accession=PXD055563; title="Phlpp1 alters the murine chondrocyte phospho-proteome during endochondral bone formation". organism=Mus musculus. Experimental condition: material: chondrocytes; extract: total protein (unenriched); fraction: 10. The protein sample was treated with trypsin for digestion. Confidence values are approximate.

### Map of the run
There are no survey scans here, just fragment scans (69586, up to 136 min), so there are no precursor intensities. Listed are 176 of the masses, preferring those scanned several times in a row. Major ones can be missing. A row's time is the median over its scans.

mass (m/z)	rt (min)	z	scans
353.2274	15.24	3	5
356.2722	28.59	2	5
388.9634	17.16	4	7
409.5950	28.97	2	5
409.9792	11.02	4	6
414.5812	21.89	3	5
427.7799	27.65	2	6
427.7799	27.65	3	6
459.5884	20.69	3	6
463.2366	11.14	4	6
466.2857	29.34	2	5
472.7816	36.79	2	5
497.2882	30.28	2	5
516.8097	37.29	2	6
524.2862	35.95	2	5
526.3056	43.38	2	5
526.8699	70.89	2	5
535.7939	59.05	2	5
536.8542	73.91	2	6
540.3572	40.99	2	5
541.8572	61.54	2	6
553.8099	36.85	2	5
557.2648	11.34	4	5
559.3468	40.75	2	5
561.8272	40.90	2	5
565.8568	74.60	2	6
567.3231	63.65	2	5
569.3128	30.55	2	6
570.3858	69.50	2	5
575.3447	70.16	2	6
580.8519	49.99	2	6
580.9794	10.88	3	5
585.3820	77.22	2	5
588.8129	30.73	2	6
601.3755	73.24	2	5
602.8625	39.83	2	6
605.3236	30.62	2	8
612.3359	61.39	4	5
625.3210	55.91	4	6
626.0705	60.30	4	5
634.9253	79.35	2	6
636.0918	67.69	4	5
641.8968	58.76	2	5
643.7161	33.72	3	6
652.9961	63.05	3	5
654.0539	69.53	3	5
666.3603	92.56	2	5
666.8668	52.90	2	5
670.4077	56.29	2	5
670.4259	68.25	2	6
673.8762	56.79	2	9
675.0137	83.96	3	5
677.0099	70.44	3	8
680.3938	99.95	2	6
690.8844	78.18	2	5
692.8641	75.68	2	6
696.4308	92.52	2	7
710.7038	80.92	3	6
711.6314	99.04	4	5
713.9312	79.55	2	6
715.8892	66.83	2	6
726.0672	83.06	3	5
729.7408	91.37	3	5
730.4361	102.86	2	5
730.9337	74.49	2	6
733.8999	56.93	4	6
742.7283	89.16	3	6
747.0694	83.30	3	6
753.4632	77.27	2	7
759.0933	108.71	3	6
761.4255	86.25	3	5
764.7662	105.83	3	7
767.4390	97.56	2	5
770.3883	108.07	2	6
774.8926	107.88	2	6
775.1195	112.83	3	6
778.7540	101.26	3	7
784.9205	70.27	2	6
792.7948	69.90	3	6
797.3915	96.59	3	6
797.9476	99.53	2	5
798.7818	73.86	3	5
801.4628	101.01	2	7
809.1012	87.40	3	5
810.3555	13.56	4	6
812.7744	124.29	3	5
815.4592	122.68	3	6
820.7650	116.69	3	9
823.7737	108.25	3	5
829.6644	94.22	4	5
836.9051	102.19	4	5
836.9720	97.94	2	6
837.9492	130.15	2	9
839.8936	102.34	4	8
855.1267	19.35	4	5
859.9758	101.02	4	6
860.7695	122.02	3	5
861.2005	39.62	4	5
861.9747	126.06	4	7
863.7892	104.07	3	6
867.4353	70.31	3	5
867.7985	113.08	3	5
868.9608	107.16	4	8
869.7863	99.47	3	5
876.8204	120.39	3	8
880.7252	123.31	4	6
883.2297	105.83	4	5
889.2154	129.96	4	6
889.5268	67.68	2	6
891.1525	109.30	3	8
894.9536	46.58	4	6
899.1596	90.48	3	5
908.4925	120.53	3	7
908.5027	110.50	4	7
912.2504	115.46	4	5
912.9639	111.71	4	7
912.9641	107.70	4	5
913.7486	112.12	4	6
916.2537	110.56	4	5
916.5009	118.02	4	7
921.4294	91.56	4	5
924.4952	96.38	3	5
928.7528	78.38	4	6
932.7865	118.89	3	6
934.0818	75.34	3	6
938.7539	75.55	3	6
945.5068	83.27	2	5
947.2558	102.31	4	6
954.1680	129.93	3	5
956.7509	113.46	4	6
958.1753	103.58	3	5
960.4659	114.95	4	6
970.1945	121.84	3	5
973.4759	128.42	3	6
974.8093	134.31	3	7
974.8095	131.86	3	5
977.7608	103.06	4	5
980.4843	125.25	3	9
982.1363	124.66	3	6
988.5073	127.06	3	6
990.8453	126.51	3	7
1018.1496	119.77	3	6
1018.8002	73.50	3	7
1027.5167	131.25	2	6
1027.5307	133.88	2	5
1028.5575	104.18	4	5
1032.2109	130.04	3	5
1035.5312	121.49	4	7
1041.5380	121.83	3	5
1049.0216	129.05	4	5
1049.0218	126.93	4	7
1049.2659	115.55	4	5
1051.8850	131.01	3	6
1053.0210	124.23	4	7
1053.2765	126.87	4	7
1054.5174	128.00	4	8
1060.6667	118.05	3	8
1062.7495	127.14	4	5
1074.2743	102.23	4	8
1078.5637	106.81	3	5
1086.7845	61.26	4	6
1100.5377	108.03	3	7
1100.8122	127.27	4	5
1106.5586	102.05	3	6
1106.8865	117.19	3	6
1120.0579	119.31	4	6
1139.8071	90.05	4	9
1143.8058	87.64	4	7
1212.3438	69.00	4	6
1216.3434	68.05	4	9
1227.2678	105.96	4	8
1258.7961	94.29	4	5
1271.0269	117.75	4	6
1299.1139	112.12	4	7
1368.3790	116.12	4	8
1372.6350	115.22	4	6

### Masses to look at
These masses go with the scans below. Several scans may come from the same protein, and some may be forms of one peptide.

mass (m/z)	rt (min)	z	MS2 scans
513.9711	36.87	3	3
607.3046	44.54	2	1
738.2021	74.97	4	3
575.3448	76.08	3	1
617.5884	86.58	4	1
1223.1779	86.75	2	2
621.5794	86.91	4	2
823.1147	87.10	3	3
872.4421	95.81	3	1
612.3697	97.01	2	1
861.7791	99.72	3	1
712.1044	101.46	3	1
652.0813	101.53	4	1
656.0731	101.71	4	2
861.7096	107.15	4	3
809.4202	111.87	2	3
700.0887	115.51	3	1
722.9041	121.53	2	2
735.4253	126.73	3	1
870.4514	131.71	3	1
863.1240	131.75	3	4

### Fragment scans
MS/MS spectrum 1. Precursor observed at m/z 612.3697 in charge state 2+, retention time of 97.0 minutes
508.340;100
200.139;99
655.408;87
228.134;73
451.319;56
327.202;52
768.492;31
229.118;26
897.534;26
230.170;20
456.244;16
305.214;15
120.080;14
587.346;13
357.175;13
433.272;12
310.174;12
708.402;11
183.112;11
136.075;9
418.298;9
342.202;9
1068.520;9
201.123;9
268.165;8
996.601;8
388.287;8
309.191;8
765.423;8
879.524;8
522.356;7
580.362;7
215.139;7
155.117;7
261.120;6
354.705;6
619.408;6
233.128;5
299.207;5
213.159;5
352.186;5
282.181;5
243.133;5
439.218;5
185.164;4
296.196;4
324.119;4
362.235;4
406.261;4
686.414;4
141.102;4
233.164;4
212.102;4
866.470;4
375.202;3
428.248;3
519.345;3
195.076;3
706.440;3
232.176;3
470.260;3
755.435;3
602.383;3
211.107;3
ID: NLVELFGK[TMTpro] (99%)
Marked peaks: 120.08 is immonium F | 185.16 is LV-CO internal | 200.14 is a2 | 201.12 is VE-CO internal | 211.11 is b2-NH3 | 213.16 is LV internal | 215.14 is EL-CO internal | 228.13 is b2 | 229.12 is VE internal | 243.13 is EL internal | 299.21 is a3 | 305.21 is whole tag | 309.19 is b3-H2O | 310.17 is b3-NH3 | 327.20 is b3 | 342.20 is LVE internal | 428.25 is a4 | 439.22 is b4-NH3 | 451.32 is y1 | 456.24 is b4 | 508.34 is y2 | 655.41 is y3 | 768.49 is y4 | 879.52 is y5-H2O | 897.53 is y5 | 996.60 is y6

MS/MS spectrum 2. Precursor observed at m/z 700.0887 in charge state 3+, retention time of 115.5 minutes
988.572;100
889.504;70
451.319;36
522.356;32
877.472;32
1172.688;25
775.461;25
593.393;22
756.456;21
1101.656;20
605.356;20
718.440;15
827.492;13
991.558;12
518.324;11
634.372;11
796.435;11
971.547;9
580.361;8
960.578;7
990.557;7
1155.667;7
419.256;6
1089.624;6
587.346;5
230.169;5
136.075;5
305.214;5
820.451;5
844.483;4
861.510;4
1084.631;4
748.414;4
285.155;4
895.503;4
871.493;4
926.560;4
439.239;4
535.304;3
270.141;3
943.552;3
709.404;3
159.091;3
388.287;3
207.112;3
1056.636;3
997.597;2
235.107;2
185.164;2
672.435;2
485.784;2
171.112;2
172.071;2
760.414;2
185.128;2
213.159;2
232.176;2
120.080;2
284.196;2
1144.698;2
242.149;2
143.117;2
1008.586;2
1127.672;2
ID: [TMTpro]-NVSLGNVLAVAYAAK[TMTpro] (99%)
Marked peaks: 136.08 is immonium Y | 143.12 is LG-CO internal | 171.11 is LG internal | 172.07 is GN internal | 185.13 is LA internal | 185.16 is VL-CO internal | 207.11 is AY-CO internal | 213.16 is VL internal | 235.11 is AY internal | 242.15 is AVA internal | 284.20 is VLA internal | 285.16 is LGN internal | 305.21 is whole tag | 419.26 is b1 | 451.32 is y1 | 518.32 is b2 | 522.36 is y2 | 587.35 is b3-H2O | 593.39 is y3 | 605.36 is b3 | 718.44 is b4 | 756.46 is y4 | 775.46 is b5 | 827.49 is y5 | 861.51 is a6 | 871.49 is b6-H2O | 889.50 is b6 | 926.56 is y6 | 960.58 is a7 | 971.55 is b7-NH3 | 988.57 is b7 | 997.60 is y7 | 1084.63 is b8-NH3 | 1101.66 is b8 | 1144.70 is a9 | 1155.67 is b9-NH3 | 1172.69 is b9
Likely interfering peptide: [TMTpro]-TEVWGLVLVSEEK[TMTpro], 3+, precursor 699.74. Ions: 535.30 is b2 | 580.36 is y2 | 634.37 is b3 | 709.40 is y3 | 796.44 is y4 | 820.45 is b4 | 877.47 is b5 | 895.50 is y5 | 990.56 is b6 | 1008.59 is y6 | 1089.62 is b7

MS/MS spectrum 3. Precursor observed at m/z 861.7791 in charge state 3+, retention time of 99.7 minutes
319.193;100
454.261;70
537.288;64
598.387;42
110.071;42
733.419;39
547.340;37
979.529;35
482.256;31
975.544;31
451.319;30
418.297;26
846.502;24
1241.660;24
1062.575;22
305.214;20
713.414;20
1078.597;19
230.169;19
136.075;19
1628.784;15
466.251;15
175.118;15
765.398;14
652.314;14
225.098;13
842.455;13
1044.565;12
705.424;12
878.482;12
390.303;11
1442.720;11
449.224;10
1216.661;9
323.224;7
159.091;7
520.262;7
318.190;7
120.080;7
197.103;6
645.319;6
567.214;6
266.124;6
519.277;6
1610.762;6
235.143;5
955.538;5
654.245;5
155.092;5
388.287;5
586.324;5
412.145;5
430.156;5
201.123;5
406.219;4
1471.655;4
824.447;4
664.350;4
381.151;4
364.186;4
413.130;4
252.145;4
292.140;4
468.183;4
ID: [TMTpro]-IEWLESHQDADIEDFK[TMTpro] (99%)
Marked peaks: 110.07 is immonium H | 120.08 is immonium F | 159.09 is immonium W | 197.10 is SH-CO internal | 225.10 is SH internal | 266.12 is HQ internal | 305.21 is whole tag | 381.15 is HQD internal | 390.30 is a1 | 418.30 is b1 | 430.16 is QDAD internal | 451.32 is y1 | 468.18 is SHQD internal | 547.34 is b2 | 598.39 is y2 | 664.35 is b8++ | 705.42 is a3 | 713.41 is y3 | 733.42 is b3 | 824.45 is y4-H2O | 842.46 is y4 | 846.50 is b4 | 955.54 is y5 | 975.54 is b5 | 1044.57 is b6-H2O | 1062.58 is b6 | 1442.72 is b9 | 1610.76 is b11-H2O | 1628.78 is b11

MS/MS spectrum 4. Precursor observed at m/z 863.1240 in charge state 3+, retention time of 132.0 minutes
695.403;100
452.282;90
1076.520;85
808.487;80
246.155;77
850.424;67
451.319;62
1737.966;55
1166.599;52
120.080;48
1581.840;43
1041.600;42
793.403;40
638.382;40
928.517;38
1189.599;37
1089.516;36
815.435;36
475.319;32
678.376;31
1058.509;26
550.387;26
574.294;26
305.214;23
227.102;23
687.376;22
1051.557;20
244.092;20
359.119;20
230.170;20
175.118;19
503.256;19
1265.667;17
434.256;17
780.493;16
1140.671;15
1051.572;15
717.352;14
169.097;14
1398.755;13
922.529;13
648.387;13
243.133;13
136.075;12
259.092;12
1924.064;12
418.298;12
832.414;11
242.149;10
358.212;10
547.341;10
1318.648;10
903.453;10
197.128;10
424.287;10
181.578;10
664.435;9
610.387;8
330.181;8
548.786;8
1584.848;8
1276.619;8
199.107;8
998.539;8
ID: [TMTpro]-FPEDGPELEEVLIQLAAADAR (99%)
Marked peaks: 120.08 is immonium F | 175.12 is y1 | 199.11 is PE-CO internal | 227.10 is PE internal | 242.15 is IQ internal | 243.13 is EL internal | 246.16 is y2 | 259.09 is EE internal | 305.21 is whole tag | 424.29 is a1 | 452.28 is b1 | 503.26 is y5 | 574.29 is y6 | 678.38 is b3 | 687.38 is y7 | 793.40 is b4 | 815.44 is y8 | 832.41 is b5-H2O | 850.42 is b5 | 928.52 is y9 | 1041.60 is y10 | 1058.51 is b7-H2O | 1076.52 is b7 | 1140.67 is y11 | 1189.60 is b8 | 1318.65 is b9 | 1398.76 is y13

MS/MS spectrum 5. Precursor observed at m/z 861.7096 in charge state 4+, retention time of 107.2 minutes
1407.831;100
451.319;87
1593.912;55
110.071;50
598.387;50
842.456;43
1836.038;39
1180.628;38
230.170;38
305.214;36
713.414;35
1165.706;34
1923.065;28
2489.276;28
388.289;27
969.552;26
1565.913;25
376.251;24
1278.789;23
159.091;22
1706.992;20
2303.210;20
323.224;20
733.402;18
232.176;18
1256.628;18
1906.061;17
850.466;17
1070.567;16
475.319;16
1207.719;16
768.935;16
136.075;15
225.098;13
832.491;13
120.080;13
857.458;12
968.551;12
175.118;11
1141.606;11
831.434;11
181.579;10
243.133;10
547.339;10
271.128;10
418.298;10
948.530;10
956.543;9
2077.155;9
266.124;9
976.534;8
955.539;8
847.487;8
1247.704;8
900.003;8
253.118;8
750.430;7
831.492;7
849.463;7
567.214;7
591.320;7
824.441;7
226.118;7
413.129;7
Relative to scan 3, this peptide measures about 860.49 Da heavier. Recurring here: that scan's y1, y2, y3, y4 and y5. Moved by the same mass: that scan's b1 to 1278.79 (b6 here), b2 to 1407.83 (b7 here), b3 to 1593.91 (b8 here), b4 to 1706.99 (b9 here), b5 to 1836.04 (b10 here).
ID: [TMTpro]-AVEEK[TMTpro]IEWLESHQDADIEDFK[TMTpro] (99%)
Marked peaks: 110.07 is immonium H | 120.08 is immonium F | 159.09 is immonium W | 225.10 is SH internal | 243.13 is IE internal | 266.12 is HQ internal | 305.21 is whole tag | 376.25 is b1 | 451.32 is y1 | 475.32 is b2 | 598.39 is y2 | 713.41 is y3 | 733.40 is b4 | 824.44 is y4-H2O | 842.46 is y4 | 857.46 is precursor-NH3++++ | 955.54 is y5 | 956.54 is y5 13C | 1070.57 is y6 | 1141.61 is y7 | 1165.71 is b5 | 1256.63 is y8 | 1278.79 is b6 | 1407.83 is b7 | 1565.91 is a8 | 1593.91 is b8 | 1706.99 is b9 | 1836.04 is b10 | 1923.07 is b11 | 2303.21 is b14 | 2489.28 is b16

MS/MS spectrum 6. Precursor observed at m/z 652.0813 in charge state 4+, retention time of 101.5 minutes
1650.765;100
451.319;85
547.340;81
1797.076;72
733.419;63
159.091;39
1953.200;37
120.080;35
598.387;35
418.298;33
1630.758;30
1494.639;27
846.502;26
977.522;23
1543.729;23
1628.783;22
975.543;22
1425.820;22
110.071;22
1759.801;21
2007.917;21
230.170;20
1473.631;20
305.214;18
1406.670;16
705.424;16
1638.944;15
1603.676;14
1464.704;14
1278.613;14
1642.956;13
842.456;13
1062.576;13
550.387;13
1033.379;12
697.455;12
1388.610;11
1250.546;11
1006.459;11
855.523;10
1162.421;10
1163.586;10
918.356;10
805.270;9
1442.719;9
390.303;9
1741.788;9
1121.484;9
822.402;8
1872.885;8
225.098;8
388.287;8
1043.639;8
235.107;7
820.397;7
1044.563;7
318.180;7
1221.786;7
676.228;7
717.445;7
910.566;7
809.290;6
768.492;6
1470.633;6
Against scan 3, the neutral mass is about 21.98 Da heavier. The peaks in common include scan 3's b3, b4, b5, b6, b9, y1, y2 and y4. Moved by the same mass: scan 3's b11 to 1650.77.
ID: [TMTpro]-IEWLESHQDADIEDFK[TMTpro] and a sodium ion in place of a proton (+21.982 Da), position not fixed by the fragments (90%)
Marked peaks: 110.07 is immonium H | 120.08 is immonium F | 159.09 is immonium W | 225.10 is SH internal | 305.21 is whole tag | 390.30 is a1 | 418.30 is b1 | 451.32 is y1 | 547.34 is b2 | 598.39 is y2 | 705.42 is a3 | 733.42 is b3 | 842.46 is y4 | 846.50 is b4 | 975.54 is b5 | 1044.56 is b6-H2O | 1062.58 is b6 | 1163.59 is y7 | 1278.61 is y8 | 1406.67 is y9 | 1442.72 is b9 | 1543.73 is y10 | 1630.76 is y11 | 1650.77 is b11 | 1741.79 is y12-H2O | 1759.80 is y12 | 1872.89 is y13 | 2007.92 is b14

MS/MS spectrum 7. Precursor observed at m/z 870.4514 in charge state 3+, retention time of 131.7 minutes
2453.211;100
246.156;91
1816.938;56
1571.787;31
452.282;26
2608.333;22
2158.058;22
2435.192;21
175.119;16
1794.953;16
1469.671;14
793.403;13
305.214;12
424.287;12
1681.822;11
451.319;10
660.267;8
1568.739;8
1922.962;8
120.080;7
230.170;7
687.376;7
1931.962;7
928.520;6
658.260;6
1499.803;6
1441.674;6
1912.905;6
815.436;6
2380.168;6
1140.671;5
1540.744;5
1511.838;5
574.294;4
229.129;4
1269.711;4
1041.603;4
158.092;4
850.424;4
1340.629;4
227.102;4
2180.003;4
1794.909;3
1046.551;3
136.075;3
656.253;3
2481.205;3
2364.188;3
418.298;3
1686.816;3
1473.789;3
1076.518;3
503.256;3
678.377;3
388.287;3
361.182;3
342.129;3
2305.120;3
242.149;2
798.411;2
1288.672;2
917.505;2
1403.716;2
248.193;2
Against scan 4, this peptide measures about 21.98 Da heavier. Recurring here: scan 4's y2, y5, y6, y7, y8, y9, y10 and y11. Moved by the same mass: that scan's b9 to 1340.63.
ID: [TMTpro]-FPEDGPELEEVLIQLAAADAR, carrying a sodium ion in place of a proton (+21.982 Da) at an undetermined site (90%)
Marked peaks: 120.08 is immonium F | 158.09 is y1-NH3 | 175.12 is y1 | 227.10 is PE internal | 229.13 is y2-NH3 | 242.15 is IQ internal | 246.16 is y2 | 305.21 is whole tag | 342.13 is PED internal | 361.18 is y3 | 424.29 is a1 | 452.28 is b1 | 503.26 is y5 | 574.29 is y6 | 678.38 is b3 | 687.38 is y7 | 793.40 is b4 | 798.41 is y8-NH3 | 815.44 is y8 | 850.42 is b5 | 928.52 is y9 | 1041.60 is y10 | 1076.52 is b7 | 1140.67 is y11 | 1269.71 is y12 | 1340.63 is b9 | 1403.72 is y13-NH3 | 1441.67 is a10 | 1469.67 is b10 | 1540.74 is a11 | 1568.74 is b11 | 1681.82 is b12 | 1794.91 is b13 | 1816.94 is y17 | 1922.96 is b14 | 1931.96 is y18 | 2158.06 is y20 | 2364.19 is b19

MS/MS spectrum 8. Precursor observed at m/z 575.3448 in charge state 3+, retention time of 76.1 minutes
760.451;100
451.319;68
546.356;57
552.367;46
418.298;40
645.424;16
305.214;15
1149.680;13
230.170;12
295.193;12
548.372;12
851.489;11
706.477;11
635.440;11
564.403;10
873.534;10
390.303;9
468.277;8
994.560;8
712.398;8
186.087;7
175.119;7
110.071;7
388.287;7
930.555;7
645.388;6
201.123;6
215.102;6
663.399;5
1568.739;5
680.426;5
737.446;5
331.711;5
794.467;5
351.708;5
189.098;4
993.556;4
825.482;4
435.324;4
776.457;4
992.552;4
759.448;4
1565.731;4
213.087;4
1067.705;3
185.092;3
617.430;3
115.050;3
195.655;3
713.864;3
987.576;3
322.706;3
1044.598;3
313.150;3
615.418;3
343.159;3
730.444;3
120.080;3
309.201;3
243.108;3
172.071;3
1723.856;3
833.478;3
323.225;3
ID: [TMTpro]-IQVDIGGGQTK[TMTpro] (99%)
Marked peaks: 115.05 is GG internal | 172.07 is GGG internal | 186.09 is GQ internal | 215.10 is VD internal | 243.11 is GGQ internal | 305.21 is whole tag | 331.71 is y3-H2O++ | 343.16 is QVD internal | 390.30 is a1 | 418.30 is b1 | 451.32 is y1 | 546.36 is b2 | 552.37 is y2 | 617.43 is a3 | 645.42 is b3 | 663.40 is y3-NH3 | 680.43 is y3 | 737.45 is y4 | 760.45 is b4 | 776.46 is y5-H2O | 794.47 is y5 | 833.48 is y6-H2O | 851.49 is y6 | 873.53 is b5 | 930.56 is b6 | 987.58 is b7 | 1044.60 is b8

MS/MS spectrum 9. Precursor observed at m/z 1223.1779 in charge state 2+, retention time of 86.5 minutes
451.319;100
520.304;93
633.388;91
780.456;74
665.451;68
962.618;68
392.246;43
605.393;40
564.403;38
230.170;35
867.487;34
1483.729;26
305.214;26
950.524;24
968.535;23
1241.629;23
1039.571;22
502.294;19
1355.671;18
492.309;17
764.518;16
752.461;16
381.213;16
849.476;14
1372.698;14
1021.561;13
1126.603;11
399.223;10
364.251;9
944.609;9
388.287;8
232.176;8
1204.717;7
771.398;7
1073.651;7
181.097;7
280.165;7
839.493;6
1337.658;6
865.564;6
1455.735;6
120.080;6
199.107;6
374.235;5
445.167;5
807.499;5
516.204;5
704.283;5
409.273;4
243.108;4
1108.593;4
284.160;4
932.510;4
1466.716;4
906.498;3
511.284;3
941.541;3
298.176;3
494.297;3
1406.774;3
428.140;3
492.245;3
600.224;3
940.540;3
ID: [TMTpro]-SQIFSTASDNQPTVTIK[TMTpro] (99%)
Marked peaks: 120.08 is immonium F | 181.10 is PT-H2O internal | 199.11 is PT internal | 243.11 is NQ internal | 280.17 is PTV-H2O internal | 298.18 is PTV internal | 305.21 is whole tag | 364.25 is a1 | 392.25 is b1 | 399.22 is PTVT internal | 445.17 is SDNQ internal | 451.32 is y1 | 492.31 is a2 | 502.29 is b2-H2O | 520.30 is b2 | 564.40 is y2 | 605.39 is a3 | 633.39 is b3 | 665.45 is y3 | 752.46 is a4 | 764.52 is y4 | 780.46 is b4 | 839.49 is a5 | 849.48 is b5-H2O | 865.56 is y5 | 867.49 is b5 | 940.54 is a6 | 941.54 is a6 13C | 944.61 is y6-H2O | 950.52 is b6-H2O | 962.62 is y6 | 968.54 is b6 | 1021.56 is b7-H2O | 1039.57 is b7 | 1073.65 is y7-NH3 | 1108.59 is b8-H2O | 1126.60 is b8 | 1204.72 is y8 | 1241.63 is b9 | 1337.66 is b10-H2O | 1355.67 is b10 | 1406.77 is y10 | 1455.74 is a11 | 1466.72 is b11-NH3 | 1483.73 is b11

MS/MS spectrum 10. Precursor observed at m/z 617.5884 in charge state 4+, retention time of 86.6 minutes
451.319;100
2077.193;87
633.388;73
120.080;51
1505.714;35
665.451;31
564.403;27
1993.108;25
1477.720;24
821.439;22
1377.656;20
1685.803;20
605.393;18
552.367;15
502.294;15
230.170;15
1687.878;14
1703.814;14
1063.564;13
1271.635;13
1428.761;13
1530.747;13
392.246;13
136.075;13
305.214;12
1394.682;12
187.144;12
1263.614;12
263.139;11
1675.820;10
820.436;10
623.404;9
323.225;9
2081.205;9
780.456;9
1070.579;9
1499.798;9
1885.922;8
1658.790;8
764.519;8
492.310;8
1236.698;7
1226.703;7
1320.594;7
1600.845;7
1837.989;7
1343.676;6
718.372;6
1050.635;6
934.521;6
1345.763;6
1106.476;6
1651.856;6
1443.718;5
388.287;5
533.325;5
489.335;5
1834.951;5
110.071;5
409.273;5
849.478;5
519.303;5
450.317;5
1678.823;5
Relative to scan 9, this peptide measures about 21.98 Da heavier. Shared peaks include that scan's b1, b3, b4, y1, y2, y3 and y4. Shifted by that mass: that scan's b9 to 1263.61, b10 to 1377.66, b11 to 1505.71, y10 to 1428.76.
ID: [TMTpro]-SQIFSTASDNQPTVTIK[TMTpro], carrying a sodium ion in place of a proton (+21.982 Da) at an undetermined site (90%)
Marked peaks: 120.08 is immonium F | 305.21 is whole tag | 392.25 is b1 | 451.32 is y1 | 492.31 is a2 | 502.29 is b2-H2O | 564.40 is y2 | 605.39 is a3 | 633.39 is b3 | 665.45 is y3 | 764.52 is y4 | 780.46 is b4 | 849.48 is b5-H2O | 1263.61 is b9 | 1377.66 is b10 | 1428.76 is y10 | 1477.72 is a11 | 1499.80 is y11 | 1505.71 is b11 | 1600.85 is y12 | 1675.82 is a13 | 1685.80 is b13-H2O | 1687.88 is y13 | 1703.81 is b13 | 1834.95 is y14 | 1885.92 is b15-H2O

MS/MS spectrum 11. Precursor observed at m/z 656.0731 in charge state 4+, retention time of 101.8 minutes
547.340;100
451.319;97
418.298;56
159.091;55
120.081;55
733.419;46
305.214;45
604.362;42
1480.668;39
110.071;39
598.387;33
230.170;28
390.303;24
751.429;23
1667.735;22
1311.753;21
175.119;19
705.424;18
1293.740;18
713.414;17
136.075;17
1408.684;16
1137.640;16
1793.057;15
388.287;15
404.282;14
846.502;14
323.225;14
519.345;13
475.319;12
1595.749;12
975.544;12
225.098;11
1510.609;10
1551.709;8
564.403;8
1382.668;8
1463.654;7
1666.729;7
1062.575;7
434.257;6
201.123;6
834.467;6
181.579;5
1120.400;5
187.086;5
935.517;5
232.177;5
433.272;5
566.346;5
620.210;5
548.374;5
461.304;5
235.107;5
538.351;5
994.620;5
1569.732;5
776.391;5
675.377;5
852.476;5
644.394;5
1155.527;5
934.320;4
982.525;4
Compared with scan 3, the neutral mass is about 37.95 Da heavier. Recurring here: scan 3's b2, b3, b4, b5, b6, y1, y2 and y3. Shifted by that mass: that scan's b9 to 1480.67, b11 to 1666.73.
ID: [TMTpro]-IEWLESHQDADIEDFK[TMTpro] with a calcium ion in place of two protons (+37.947 Da); the site is not settled (90%)
Marked peaks: 110.07 is immonium H | 120.08 is immonium F | 159.09 is immonium W | 225.10 is SH internal | 305.21 is whole tag | 390.30 is a1 | 418.30 is b1 | 451.32 is y1 | 519.35 is a2 | 547.34 is b2 | 598.39 is y2 | 705.42 is a3 | 713.41 is y3 | 733.42 is b3 | 846.50 is b4 | 975.54 is b5 | 1062.58 is b6 | 1463.65 is b9-NH3 | 1480.67 is b9 | 1551.71 is b10 | 1666.73 is b11

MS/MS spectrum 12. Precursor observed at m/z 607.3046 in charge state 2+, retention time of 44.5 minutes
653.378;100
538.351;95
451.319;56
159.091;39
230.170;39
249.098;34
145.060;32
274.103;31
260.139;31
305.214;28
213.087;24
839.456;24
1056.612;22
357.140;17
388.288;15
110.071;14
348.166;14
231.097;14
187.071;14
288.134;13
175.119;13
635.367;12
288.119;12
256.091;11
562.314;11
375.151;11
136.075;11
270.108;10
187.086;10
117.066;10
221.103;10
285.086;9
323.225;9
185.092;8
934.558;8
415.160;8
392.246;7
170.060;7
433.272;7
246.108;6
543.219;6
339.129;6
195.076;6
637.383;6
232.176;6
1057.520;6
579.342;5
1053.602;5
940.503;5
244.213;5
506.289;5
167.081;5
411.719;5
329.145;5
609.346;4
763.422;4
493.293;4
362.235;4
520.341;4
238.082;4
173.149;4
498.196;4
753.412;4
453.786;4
ID: SGETWDSK[TMTpro] (99%)
Marked peaks: 117.07 is a2 | 145.06 is b2 | 159.09 is immonium W | 187.07 is GE internal | 213.09 is ET-H2O internal | 231.10 is ET internal | 246.11 is a3 | 256.09 is b3-H2O | 260.14 is TW-CO internal | 270.11 is GET-H2O internal | 274.10 is b3 | 288.12 is GET internal | 288.13 is TW internal | 305.21 is whole tag | 357.14 is b4-H2O | 375.15 is b4 | 411.72 is y4-NH3++ | 451.32 is y1 | 520.34 is y2-H2O | 538.35 is y2 | 543.22 is b5-H2O | 635.37 is y3-H2O | 653.38 is y3 | 839.46 is y4 | 940.50 is y5

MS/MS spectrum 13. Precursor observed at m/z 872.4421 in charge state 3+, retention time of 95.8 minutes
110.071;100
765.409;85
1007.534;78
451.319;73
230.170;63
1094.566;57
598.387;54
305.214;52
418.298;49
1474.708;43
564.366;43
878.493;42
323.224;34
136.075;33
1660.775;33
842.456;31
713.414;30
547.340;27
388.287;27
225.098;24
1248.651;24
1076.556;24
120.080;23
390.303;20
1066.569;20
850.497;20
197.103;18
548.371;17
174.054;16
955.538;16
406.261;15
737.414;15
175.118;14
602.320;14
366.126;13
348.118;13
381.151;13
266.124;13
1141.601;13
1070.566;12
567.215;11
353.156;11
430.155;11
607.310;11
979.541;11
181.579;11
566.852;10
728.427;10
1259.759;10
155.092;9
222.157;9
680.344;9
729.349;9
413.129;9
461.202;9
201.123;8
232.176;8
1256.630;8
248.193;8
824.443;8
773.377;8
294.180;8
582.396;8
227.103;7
Against scan 3, this peptide measures about 31.99 Da heavier. Recurring here: scan 3's b1, b2, y1, y2, y3, y4 and y5. Shifted by that mass, divided by the ion's charge: that scan's b3 to 765.41, b4 to 878.49, b5 to 1007.53, b6 to 1094.57, b8++ to 680.34.
ID: [TMTpro]-IEW[Dioxidation]LESHQDADIEDFK[TMTpro] (90%)
Marked peaks: 110.07 is immonium H | 120.08 is immonium F | 197.10 is SH-CO internal | 225.10 is SH internal | 266.12 is HQ internal | 305.21 is whole tag | 348.12 is EW[Dioxidation] internal | 353.16 is SHQ internal | 381.15 is HQD internal | 390.30 is a1 | 418.30 is b1 | 430.16 is QDAD internal | 451.32 is y1 | 461.20 is EW[Dioxidation]L internal | 547.34 is b2 | 598.39 is y2 | 607.31 is b7-H2O++ | 680.34 is b8++ | 713.41 is y3 | 729.35 is b9-NH3++ | 737.41 is a3 | 765.41 is b3 | 773.38 is b10++ | 824.44 is y4-H2O | 842.46 is y4 | 850.50 is a4 | 878.49 is b4 | 955.54 is y5 | 979.54 is a5 | 1007.53 is b5 | 1066.57 is a6 | 1070.57 is y6 | 1076.56 is b6-H2O | 1094.57 is b6 | 1141.60 is y7 | 1256.63 is y8 | 1474.71 is b9 | 1660.78 is b11

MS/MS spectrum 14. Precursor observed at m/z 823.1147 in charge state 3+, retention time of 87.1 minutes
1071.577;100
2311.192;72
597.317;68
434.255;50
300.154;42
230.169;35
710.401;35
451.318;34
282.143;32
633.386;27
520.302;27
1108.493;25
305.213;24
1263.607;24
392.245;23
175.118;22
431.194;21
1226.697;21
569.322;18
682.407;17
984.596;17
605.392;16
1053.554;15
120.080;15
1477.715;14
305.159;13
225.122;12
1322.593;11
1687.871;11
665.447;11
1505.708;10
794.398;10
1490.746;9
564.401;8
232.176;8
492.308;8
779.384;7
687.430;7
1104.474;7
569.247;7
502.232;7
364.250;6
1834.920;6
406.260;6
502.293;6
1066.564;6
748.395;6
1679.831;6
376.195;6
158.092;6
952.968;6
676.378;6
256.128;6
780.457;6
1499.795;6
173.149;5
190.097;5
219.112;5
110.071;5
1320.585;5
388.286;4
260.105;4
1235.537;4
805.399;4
Same neutral mass as scan 10, at another charge. Recurring here: scan 10's b4, b9, b11, y1, y2, y3, y11 and y13.
ID: [TMTpro]-SQIFSTASDNQPTVTIK[TMTpro] with a sodium ion in place of a proton (+21.982 Da) (unlocalised) (90%)
Marked peaks: 120.08 is immonium F | 305.21 is whole tag | 364.25 is a1 | 392.25 is b1 | 451.32 is y1 | 492.31 is a2 | 502.29 is b2-H2O | 520.30 is b2 | 564.40 is y2 | 605.39 is a3 | 633.39 is b3 | 665.45 is y3 | 780.46 is b4 | 1263.61 is b9 | 1477.72 is a11 | 1499.80 is y11 | 1505.71 is b11 | 1687.87 is y13

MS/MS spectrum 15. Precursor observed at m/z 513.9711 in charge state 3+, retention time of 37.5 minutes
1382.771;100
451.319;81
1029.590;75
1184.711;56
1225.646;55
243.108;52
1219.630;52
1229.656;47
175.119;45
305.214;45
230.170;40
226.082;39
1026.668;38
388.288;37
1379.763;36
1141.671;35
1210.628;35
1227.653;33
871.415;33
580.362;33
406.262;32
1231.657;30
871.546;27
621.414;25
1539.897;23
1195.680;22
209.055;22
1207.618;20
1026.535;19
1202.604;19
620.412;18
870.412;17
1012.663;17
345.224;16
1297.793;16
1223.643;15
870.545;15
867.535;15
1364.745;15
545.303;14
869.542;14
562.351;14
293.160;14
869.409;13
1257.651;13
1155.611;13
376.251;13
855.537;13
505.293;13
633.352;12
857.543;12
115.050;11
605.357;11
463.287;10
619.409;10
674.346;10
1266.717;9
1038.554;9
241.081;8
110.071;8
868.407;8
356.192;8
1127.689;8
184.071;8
ID: NQIGDK[TMTpro]EK[TMTpro] (99%)
Marked peaks: 226.08 is b2-NH3 | 243.11 is b2 | 305.21 is whole tag | 356.19 is b3 | 451.32 is y1 | 562.35 is y2-H2O | 580.36 is y2 | 605.36 is GDK[TMTpro] internal | 1012.66 is y3 | 1127.69 is y4 | 1184.71 is y5 | 1297.79 is y6 | 1539.90 is precursor

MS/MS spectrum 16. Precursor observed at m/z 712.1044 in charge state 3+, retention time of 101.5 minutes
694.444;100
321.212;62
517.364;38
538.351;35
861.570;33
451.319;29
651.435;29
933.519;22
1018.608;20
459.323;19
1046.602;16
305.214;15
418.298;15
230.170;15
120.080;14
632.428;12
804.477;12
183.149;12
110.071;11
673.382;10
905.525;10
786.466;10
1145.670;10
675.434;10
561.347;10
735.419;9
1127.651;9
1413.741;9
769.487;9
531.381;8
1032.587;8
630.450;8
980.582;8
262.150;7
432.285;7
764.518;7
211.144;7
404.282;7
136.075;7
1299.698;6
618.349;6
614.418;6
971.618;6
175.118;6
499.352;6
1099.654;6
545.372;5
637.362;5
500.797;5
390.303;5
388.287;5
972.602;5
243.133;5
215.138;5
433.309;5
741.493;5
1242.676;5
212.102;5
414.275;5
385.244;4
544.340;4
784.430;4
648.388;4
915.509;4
ID: K[TMTpro]ELEEIVQPIISK[TMTpro] (65%); [TMTpro]-KELEEIVQPIISK[TMTpro] (35%)
Marked peaks, taking the likeliest candidate: 305.21 is whole tag | 433.31 is y1-H2O | 451.32 is y1 | 538.35 is y2 | 544.34 is b2-H2O | 637.36 is b8++ | 651.44 is y3 | 675.43 is b3 | 764.52 is y4 | 786.47 is b4-H2O | 804.48 is b4 | 861.57 is y5 | 905.53 is a5 | 915.51 is b5-H2O | 933.52 is b5 | 971.62 is y6-H2O | 972.60 is y6-NH3 | 1018.61 is a6 | 1046.60 is b6 | 1127.65 is b7-H2O | 1145.67 is b7

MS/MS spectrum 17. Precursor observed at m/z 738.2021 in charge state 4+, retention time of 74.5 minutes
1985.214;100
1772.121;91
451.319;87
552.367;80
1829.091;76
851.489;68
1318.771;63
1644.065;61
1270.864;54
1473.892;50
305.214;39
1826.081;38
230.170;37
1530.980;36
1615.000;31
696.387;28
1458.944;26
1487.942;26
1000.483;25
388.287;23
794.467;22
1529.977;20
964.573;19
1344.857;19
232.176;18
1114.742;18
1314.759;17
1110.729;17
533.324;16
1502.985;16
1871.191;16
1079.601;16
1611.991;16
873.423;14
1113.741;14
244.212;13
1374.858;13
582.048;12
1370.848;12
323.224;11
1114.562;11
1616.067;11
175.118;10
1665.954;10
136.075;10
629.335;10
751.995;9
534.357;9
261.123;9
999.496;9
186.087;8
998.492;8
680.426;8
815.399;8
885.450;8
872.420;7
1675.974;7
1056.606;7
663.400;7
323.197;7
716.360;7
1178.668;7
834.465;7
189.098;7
Against scan 8, this peptide measures about 1225.77 Da heavier. Recurring here: that scan's y1, y2, y3, y5 and y6. Moved by the same mass: scan 8's b1 to 1644.07 (b6 here), b2 to 1772.12 (b7 here), b3 to 1871.19 (b8 here).
ID: [TMTpro]-K[TMTpro]TK[TMTpro]PYIQVDIGGGQTK[TMTpro] (99%)
Marked peaks: 136.08 is immonium Y | 305.21 is whole tag | 451.32 is y1 | 534.36 is y2-H2O | 552.37 is y2 | 663.40 is y3-NH3 | 680.43 is y3 | 716.36 is PYIQVD internal | 794.47 is y5 | 834.47 is y6-NH3 | 851.49 is y6 | 964.57 is y7 | 1079.60 is y8 | 1178.67 is y9 | 1270.86 is b3 | 1502.99 is a5 | 1530.98 is b5 | 1616.07 is a6 | 1644.07 is b6 | 1772.12 is b7 | 1871.19 is b8
Likely interfering peptide: [TMTpro]-EVYMGNVIQGGEGQAPTR, 3+, precursor 737.38. Ions: 175.12 is y1 | 533.32 is b2 | 629.34 is y6 | 696.39 is b3 | 815.40 is y8 | 872.42 is y9 | 998.49 is b6 | 1000.48 is y10

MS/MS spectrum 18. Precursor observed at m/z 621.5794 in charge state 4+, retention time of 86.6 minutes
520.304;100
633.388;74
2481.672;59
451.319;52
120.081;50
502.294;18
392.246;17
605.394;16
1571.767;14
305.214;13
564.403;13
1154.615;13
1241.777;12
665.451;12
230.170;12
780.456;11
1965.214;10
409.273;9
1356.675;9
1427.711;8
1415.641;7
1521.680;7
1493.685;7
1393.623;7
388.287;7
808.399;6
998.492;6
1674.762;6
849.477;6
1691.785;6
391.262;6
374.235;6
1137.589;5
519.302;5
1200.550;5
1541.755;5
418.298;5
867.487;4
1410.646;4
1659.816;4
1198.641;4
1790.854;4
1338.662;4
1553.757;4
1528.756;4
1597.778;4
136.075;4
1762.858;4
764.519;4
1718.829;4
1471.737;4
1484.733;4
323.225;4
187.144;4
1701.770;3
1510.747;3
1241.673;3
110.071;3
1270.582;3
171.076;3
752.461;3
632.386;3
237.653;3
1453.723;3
Relative to scan 9, the neutral mass is about 37.95 Da heavier. Recurring here: scan 9's b2, b3, b4, b5, y1, y2, y3 and y4. Moved by the same mass: scan 9's b10 to 1393.62, b11 to 1521.68.
ID: [TMTpro]-SQIFSTASDNQPTVTIK[TMTpro] plus a calcium ion in place of two protons (+37.947 Da), site not determined (90%)
Marked peaks: 120.08 is immonium F | 305.21 is whole tag | 392.25 is b1 | 451.32 is y1 | 502.29 is b2-H2O | 520.30 is b2 | 564.40 is y2 | 605.39 is a3 | 633.39 is b3 | 665.45 is y3 | 752.46 is a4 | 764.52 is y4 | 780.46 is b4 | 849.48 is b5-H2O | 867.49 is b5 | 1393.62 is b10 | 1427.71 is y10-NH3 | 1493.69 is a11 | 1521.68 is b11 | 1701.77 is b13-H2O

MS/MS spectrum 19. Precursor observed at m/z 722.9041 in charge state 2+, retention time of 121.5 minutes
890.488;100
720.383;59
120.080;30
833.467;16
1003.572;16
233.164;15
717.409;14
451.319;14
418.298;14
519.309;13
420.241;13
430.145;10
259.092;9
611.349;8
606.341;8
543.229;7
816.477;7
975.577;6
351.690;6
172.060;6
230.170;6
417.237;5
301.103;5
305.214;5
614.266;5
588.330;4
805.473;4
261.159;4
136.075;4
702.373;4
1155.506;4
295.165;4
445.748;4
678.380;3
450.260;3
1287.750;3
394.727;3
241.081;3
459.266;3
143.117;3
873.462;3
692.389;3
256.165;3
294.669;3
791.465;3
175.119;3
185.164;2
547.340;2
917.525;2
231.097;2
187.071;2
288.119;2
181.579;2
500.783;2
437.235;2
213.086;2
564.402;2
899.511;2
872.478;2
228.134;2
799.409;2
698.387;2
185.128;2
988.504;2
ID: [TMTpro]-DVSNLGIFIY (99%)
Marked peaks: 120.08 is immonium F | 136.08 is immonium Y | 228.13 is NL internal | 233.16 is IF-CO internal | 261.16 is IF internal | 295.17 is y2 | 305.21 is whole tag | 420.24 is b1 | 519.31 is b2 | 588.33 is b3-H2O | 606.34 is b3 | 692.39 is a4 | 702.37 is b4-H2O | 720.38 is b4 | 805.47 is a5 | 833.47 is b5 | 872.48 is b6-H2O | 873.46 is b6-NH3 | 890.49 is b6 | 975.58 is a7 | 1003.57 is b7

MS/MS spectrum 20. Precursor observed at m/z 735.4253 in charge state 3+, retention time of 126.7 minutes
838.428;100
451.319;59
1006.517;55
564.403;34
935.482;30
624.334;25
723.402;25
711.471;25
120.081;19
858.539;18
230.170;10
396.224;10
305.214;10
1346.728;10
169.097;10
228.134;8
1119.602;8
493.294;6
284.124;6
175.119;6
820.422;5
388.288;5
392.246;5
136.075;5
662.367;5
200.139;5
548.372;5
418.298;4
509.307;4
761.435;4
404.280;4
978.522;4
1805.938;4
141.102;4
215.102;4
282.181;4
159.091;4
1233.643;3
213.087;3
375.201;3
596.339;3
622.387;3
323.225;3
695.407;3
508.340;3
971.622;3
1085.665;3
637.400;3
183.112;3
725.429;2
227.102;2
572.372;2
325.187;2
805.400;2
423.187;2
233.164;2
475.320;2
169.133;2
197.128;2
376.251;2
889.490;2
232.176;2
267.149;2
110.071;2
ID: [TMTpro]-STMVDPAINLFFLK[TMTpro] (99%)
Marked peaks: 120.08 is immonium F | 141.10 is PA-CO internal | 169.10 is PA internal | 200.14 is IN-CO internal | 213.09 is DP internal | 215.10 is VD internal | 228.13 is IN internal | 282.18 is PAI internal | 284.12 is DPA internal | 305.21 is whole tag | 375.20 is NLF internal | 392.25 is b1 | 396.22 is PAIN internal | 451.32 is y1 | 493.29 is b2 | 509.31 is PAINL internal | 564.40 is y2 | 596.34 is a3 | 624.33 is b3 | 695.41 is a4 | 711.47 is y3 | 723.40 is b4 | 820.42 is b5-H2O | 838.43 is b5 | 858.54 is y4 | 935.48 is b6 | 971.62 is y5 | 978.52 is a7 | 1006.52 is b7 | 1085.67 is y6 | 1119.60 is b8 | 1233.64 is b9 | 1346.73 is b10

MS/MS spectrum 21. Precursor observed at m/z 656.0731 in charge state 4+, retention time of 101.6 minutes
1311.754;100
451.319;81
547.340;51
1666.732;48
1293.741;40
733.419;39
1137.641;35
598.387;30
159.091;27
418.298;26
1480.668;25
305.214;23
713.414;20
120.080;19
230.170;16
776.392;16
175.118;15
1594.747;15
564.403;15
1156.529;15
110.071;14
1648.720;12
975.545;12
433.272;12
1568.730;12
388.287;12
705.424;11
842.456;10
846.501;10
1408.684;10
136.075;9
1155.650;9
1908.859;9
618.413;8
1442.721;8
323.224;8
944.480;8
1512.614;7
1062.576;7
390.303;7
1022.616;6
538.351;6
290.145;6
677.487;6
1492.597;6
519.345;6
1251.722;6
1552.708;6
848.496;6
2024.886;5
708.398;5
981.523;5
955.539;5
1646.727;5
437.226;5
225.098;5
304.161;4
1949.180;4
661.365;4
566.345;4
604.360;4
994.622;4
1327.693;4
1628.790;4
Same precursor as scan 11 and at about the same time. A modification may sit on another residue here, which would move the fragments between the two sites. Recurring here: scan 11's b3, b4, b5, b6, b11, y1, y2 and y3.
ID: [TMTpro]-IEWLESHQDADIEDFK[TMTpro] and a calcium ion in place of two protons (+37.947 Da), position not fixed by the fragments (90%)
Marked peaks: 110.07 is immonium H | 120.08 is immonium F | 159.09 is immonium W | 225.10 is SH internal | 305.21 is whole tag | 390.30 is a1 | 418.30 is b1 | 451.32 is y1 | 519.35 is a2 | 547.34 is b2 | 598.39 is y2 | 705.42 is a3 | 713.41 is y3 | 733.42 is b3 | 842.46 is y4 | 846.50 is b4 | 955.54 is y5 | 975.55 is b5 | 1062.58 is b6 | 1327.69 is b8 | 1442.72 is b9 | 1646.73 is y11 | 1648.72 is b11-H2O | 1666.73 is b11 | 1908.86 is b13

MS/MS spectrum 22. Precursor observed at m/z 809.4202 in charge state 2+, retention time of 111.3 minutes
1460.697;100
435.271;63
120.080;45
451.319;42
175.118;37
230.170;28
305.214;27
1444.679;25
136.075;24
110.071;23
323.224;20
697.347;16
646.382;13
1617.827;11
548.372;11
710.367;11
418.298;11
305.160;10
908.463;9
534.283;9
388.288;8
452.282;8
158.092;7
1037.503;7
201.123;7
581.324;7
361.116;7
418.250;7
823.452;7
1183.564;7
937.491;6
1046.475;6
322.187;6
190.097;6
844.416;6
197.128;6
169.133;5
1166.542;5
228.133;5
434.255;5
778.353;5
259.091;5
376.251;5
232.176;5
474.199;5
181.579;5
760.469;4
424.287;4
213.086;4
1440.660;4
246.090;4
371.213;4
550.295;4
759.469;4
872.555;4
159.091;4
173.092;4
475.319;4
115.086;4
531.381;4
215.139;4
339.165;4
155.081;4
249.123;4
ID: [TMTpro]-FEELNMDLFR (99%)
Marked peaks: 120.08 is immonium F | 158.09 is y1-NH3 | 175.12 is y1 | 305.16 is y2-NH3 | 305.21 is whole tag | 322.19 is y2 | 361.12 is NMD internal | 424.29 is a1 | 435.27 is y3 | 452.28 is b1 | 474.20 is LNMD internal | 550.30 is y4 | 581.32 is b2 | 710.37 is b3 | 778.35 is y6-NH3 | 823.45 is b4 | 908.46 is y7 | 937.49 is b5 | 1037.50 is y8 | 1166.54 is y9 | 1183.56 is b7 | 1617.83 is precursor

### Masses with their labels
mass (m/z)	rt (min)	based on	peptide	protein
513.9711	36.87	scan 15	NQIGDK[TMTpro]EK[TMTpro]	Hspa5
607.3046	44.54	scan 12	SGETWDSK[TMTpro]	Dpp3
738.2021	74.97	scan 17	[TMTpro]-K[TMTpro]TK[TMTpro]PYIQVDIGGGQTK[TMTpro]	Hspa5
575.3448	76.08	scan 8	[TMTpro]-IQVDIGGGQTK[TMTpro]	Hspa5
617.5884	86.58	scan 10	[TMTpro]-SQIFSTASDNQPTVTIK[TMTpro] with a sodium ion in place of a proton (+21.982 Da); the site is not settled	Hspa5
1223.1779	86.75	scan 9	[TMTpro]-SQIFSTASDNQPTVTIK[TMTpro]	Hspa5
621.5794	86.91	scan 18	[TMTpro]-SQIFSTASDNQPTVTIK[TMTpro] with a calcium ion in place of two protons (+37.947 Da); the site is not settled	Hspa5
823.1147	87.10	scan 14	[TMTpro]-SQIFSTASDNQPTVTIK[TMTpro] with a sodium ion in place of a proton (+21.982 Da) (unlocalised)	Hspa5
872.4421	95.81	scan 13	[TMTpro]-IEW[Dioxidation]LESHQDADIEDFK[TMTpro]	Hspa5
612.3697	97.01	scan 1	NLVELFGK[TMTpro]	Itm2a
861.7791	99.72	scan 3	[TMTpro]-IEWLESHQDADIEDFK[TMTpro]	Hspa5
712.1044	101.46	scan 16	K[TMTpro]ELEEIVQPIISK[TMTpro] (site uncertain)	Hspa5
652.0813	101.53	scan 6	[TMTpro]-IEWLESHQDADIEDFK[TMTpro] plus a sodium ion in place of a proton (+21.982 Da), site not determined	Hspa5
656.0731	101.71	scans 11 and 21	[TMTpro]-IEWLESHQDADIEDFK[TMTpro] + a calcium ion in place of two protons (+37.947 Da) (site open)	Hspa5
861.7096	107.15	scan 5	[TMTpro]-AVEEK[TMTpro]IEWLESHQDADIEDFK[TMTpro]	Hspa5
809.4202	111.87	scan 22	[TMTpro]-FEELNMDLFR	Hspa5
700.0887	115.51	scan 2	[TMTpro]-NVSLGNVLAVAYAAK[TMTpro]	Dpp3
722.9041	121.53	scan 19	[TMTpro]-DVSNLGIFIY	Itm2a
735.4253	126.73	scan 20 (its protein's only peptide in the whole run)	[TMTpro]-STMVDPAINLFFLK[TMTpro]	Wtap (rests on one peptide)
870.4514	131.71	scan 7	[TMTpro]-FPEDGPELEEVLIQLAAADAR, carrying a sodium ion in place of a proton (+21.982 Da) at an undetermined site	Dpp3
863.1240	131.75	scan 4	[TMTpro]-FPEDGPELEEVLIQLAAADAR	Dpp3

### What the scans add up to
- Scans 1 and 19: 2 peptides of Integral membrane protein 2A (Itm2a, Q61500). These scans cover residues 175-182 and 207-216 of its 263 residues.
- Scans 2, 4, 7 and 12: 3 peptides of Dipeptidyl peptidase 3 (Dpp3, Q99KK7). These scans cover residues 406-420, 491-498 and 704-724 of its 738 residues.
- Scans 3, 5, 6, 8, 9, 10, 11, 13, 14, 15, 16, 17, 18, 21 and 22: 8 peptides of Endoplasmic reticulum chaperone BiP (Hspa5, P20029). These scans cover residues 124-139, 328-337, 449-465, 575-582, 598-618 and 622-634 of its 655 residues.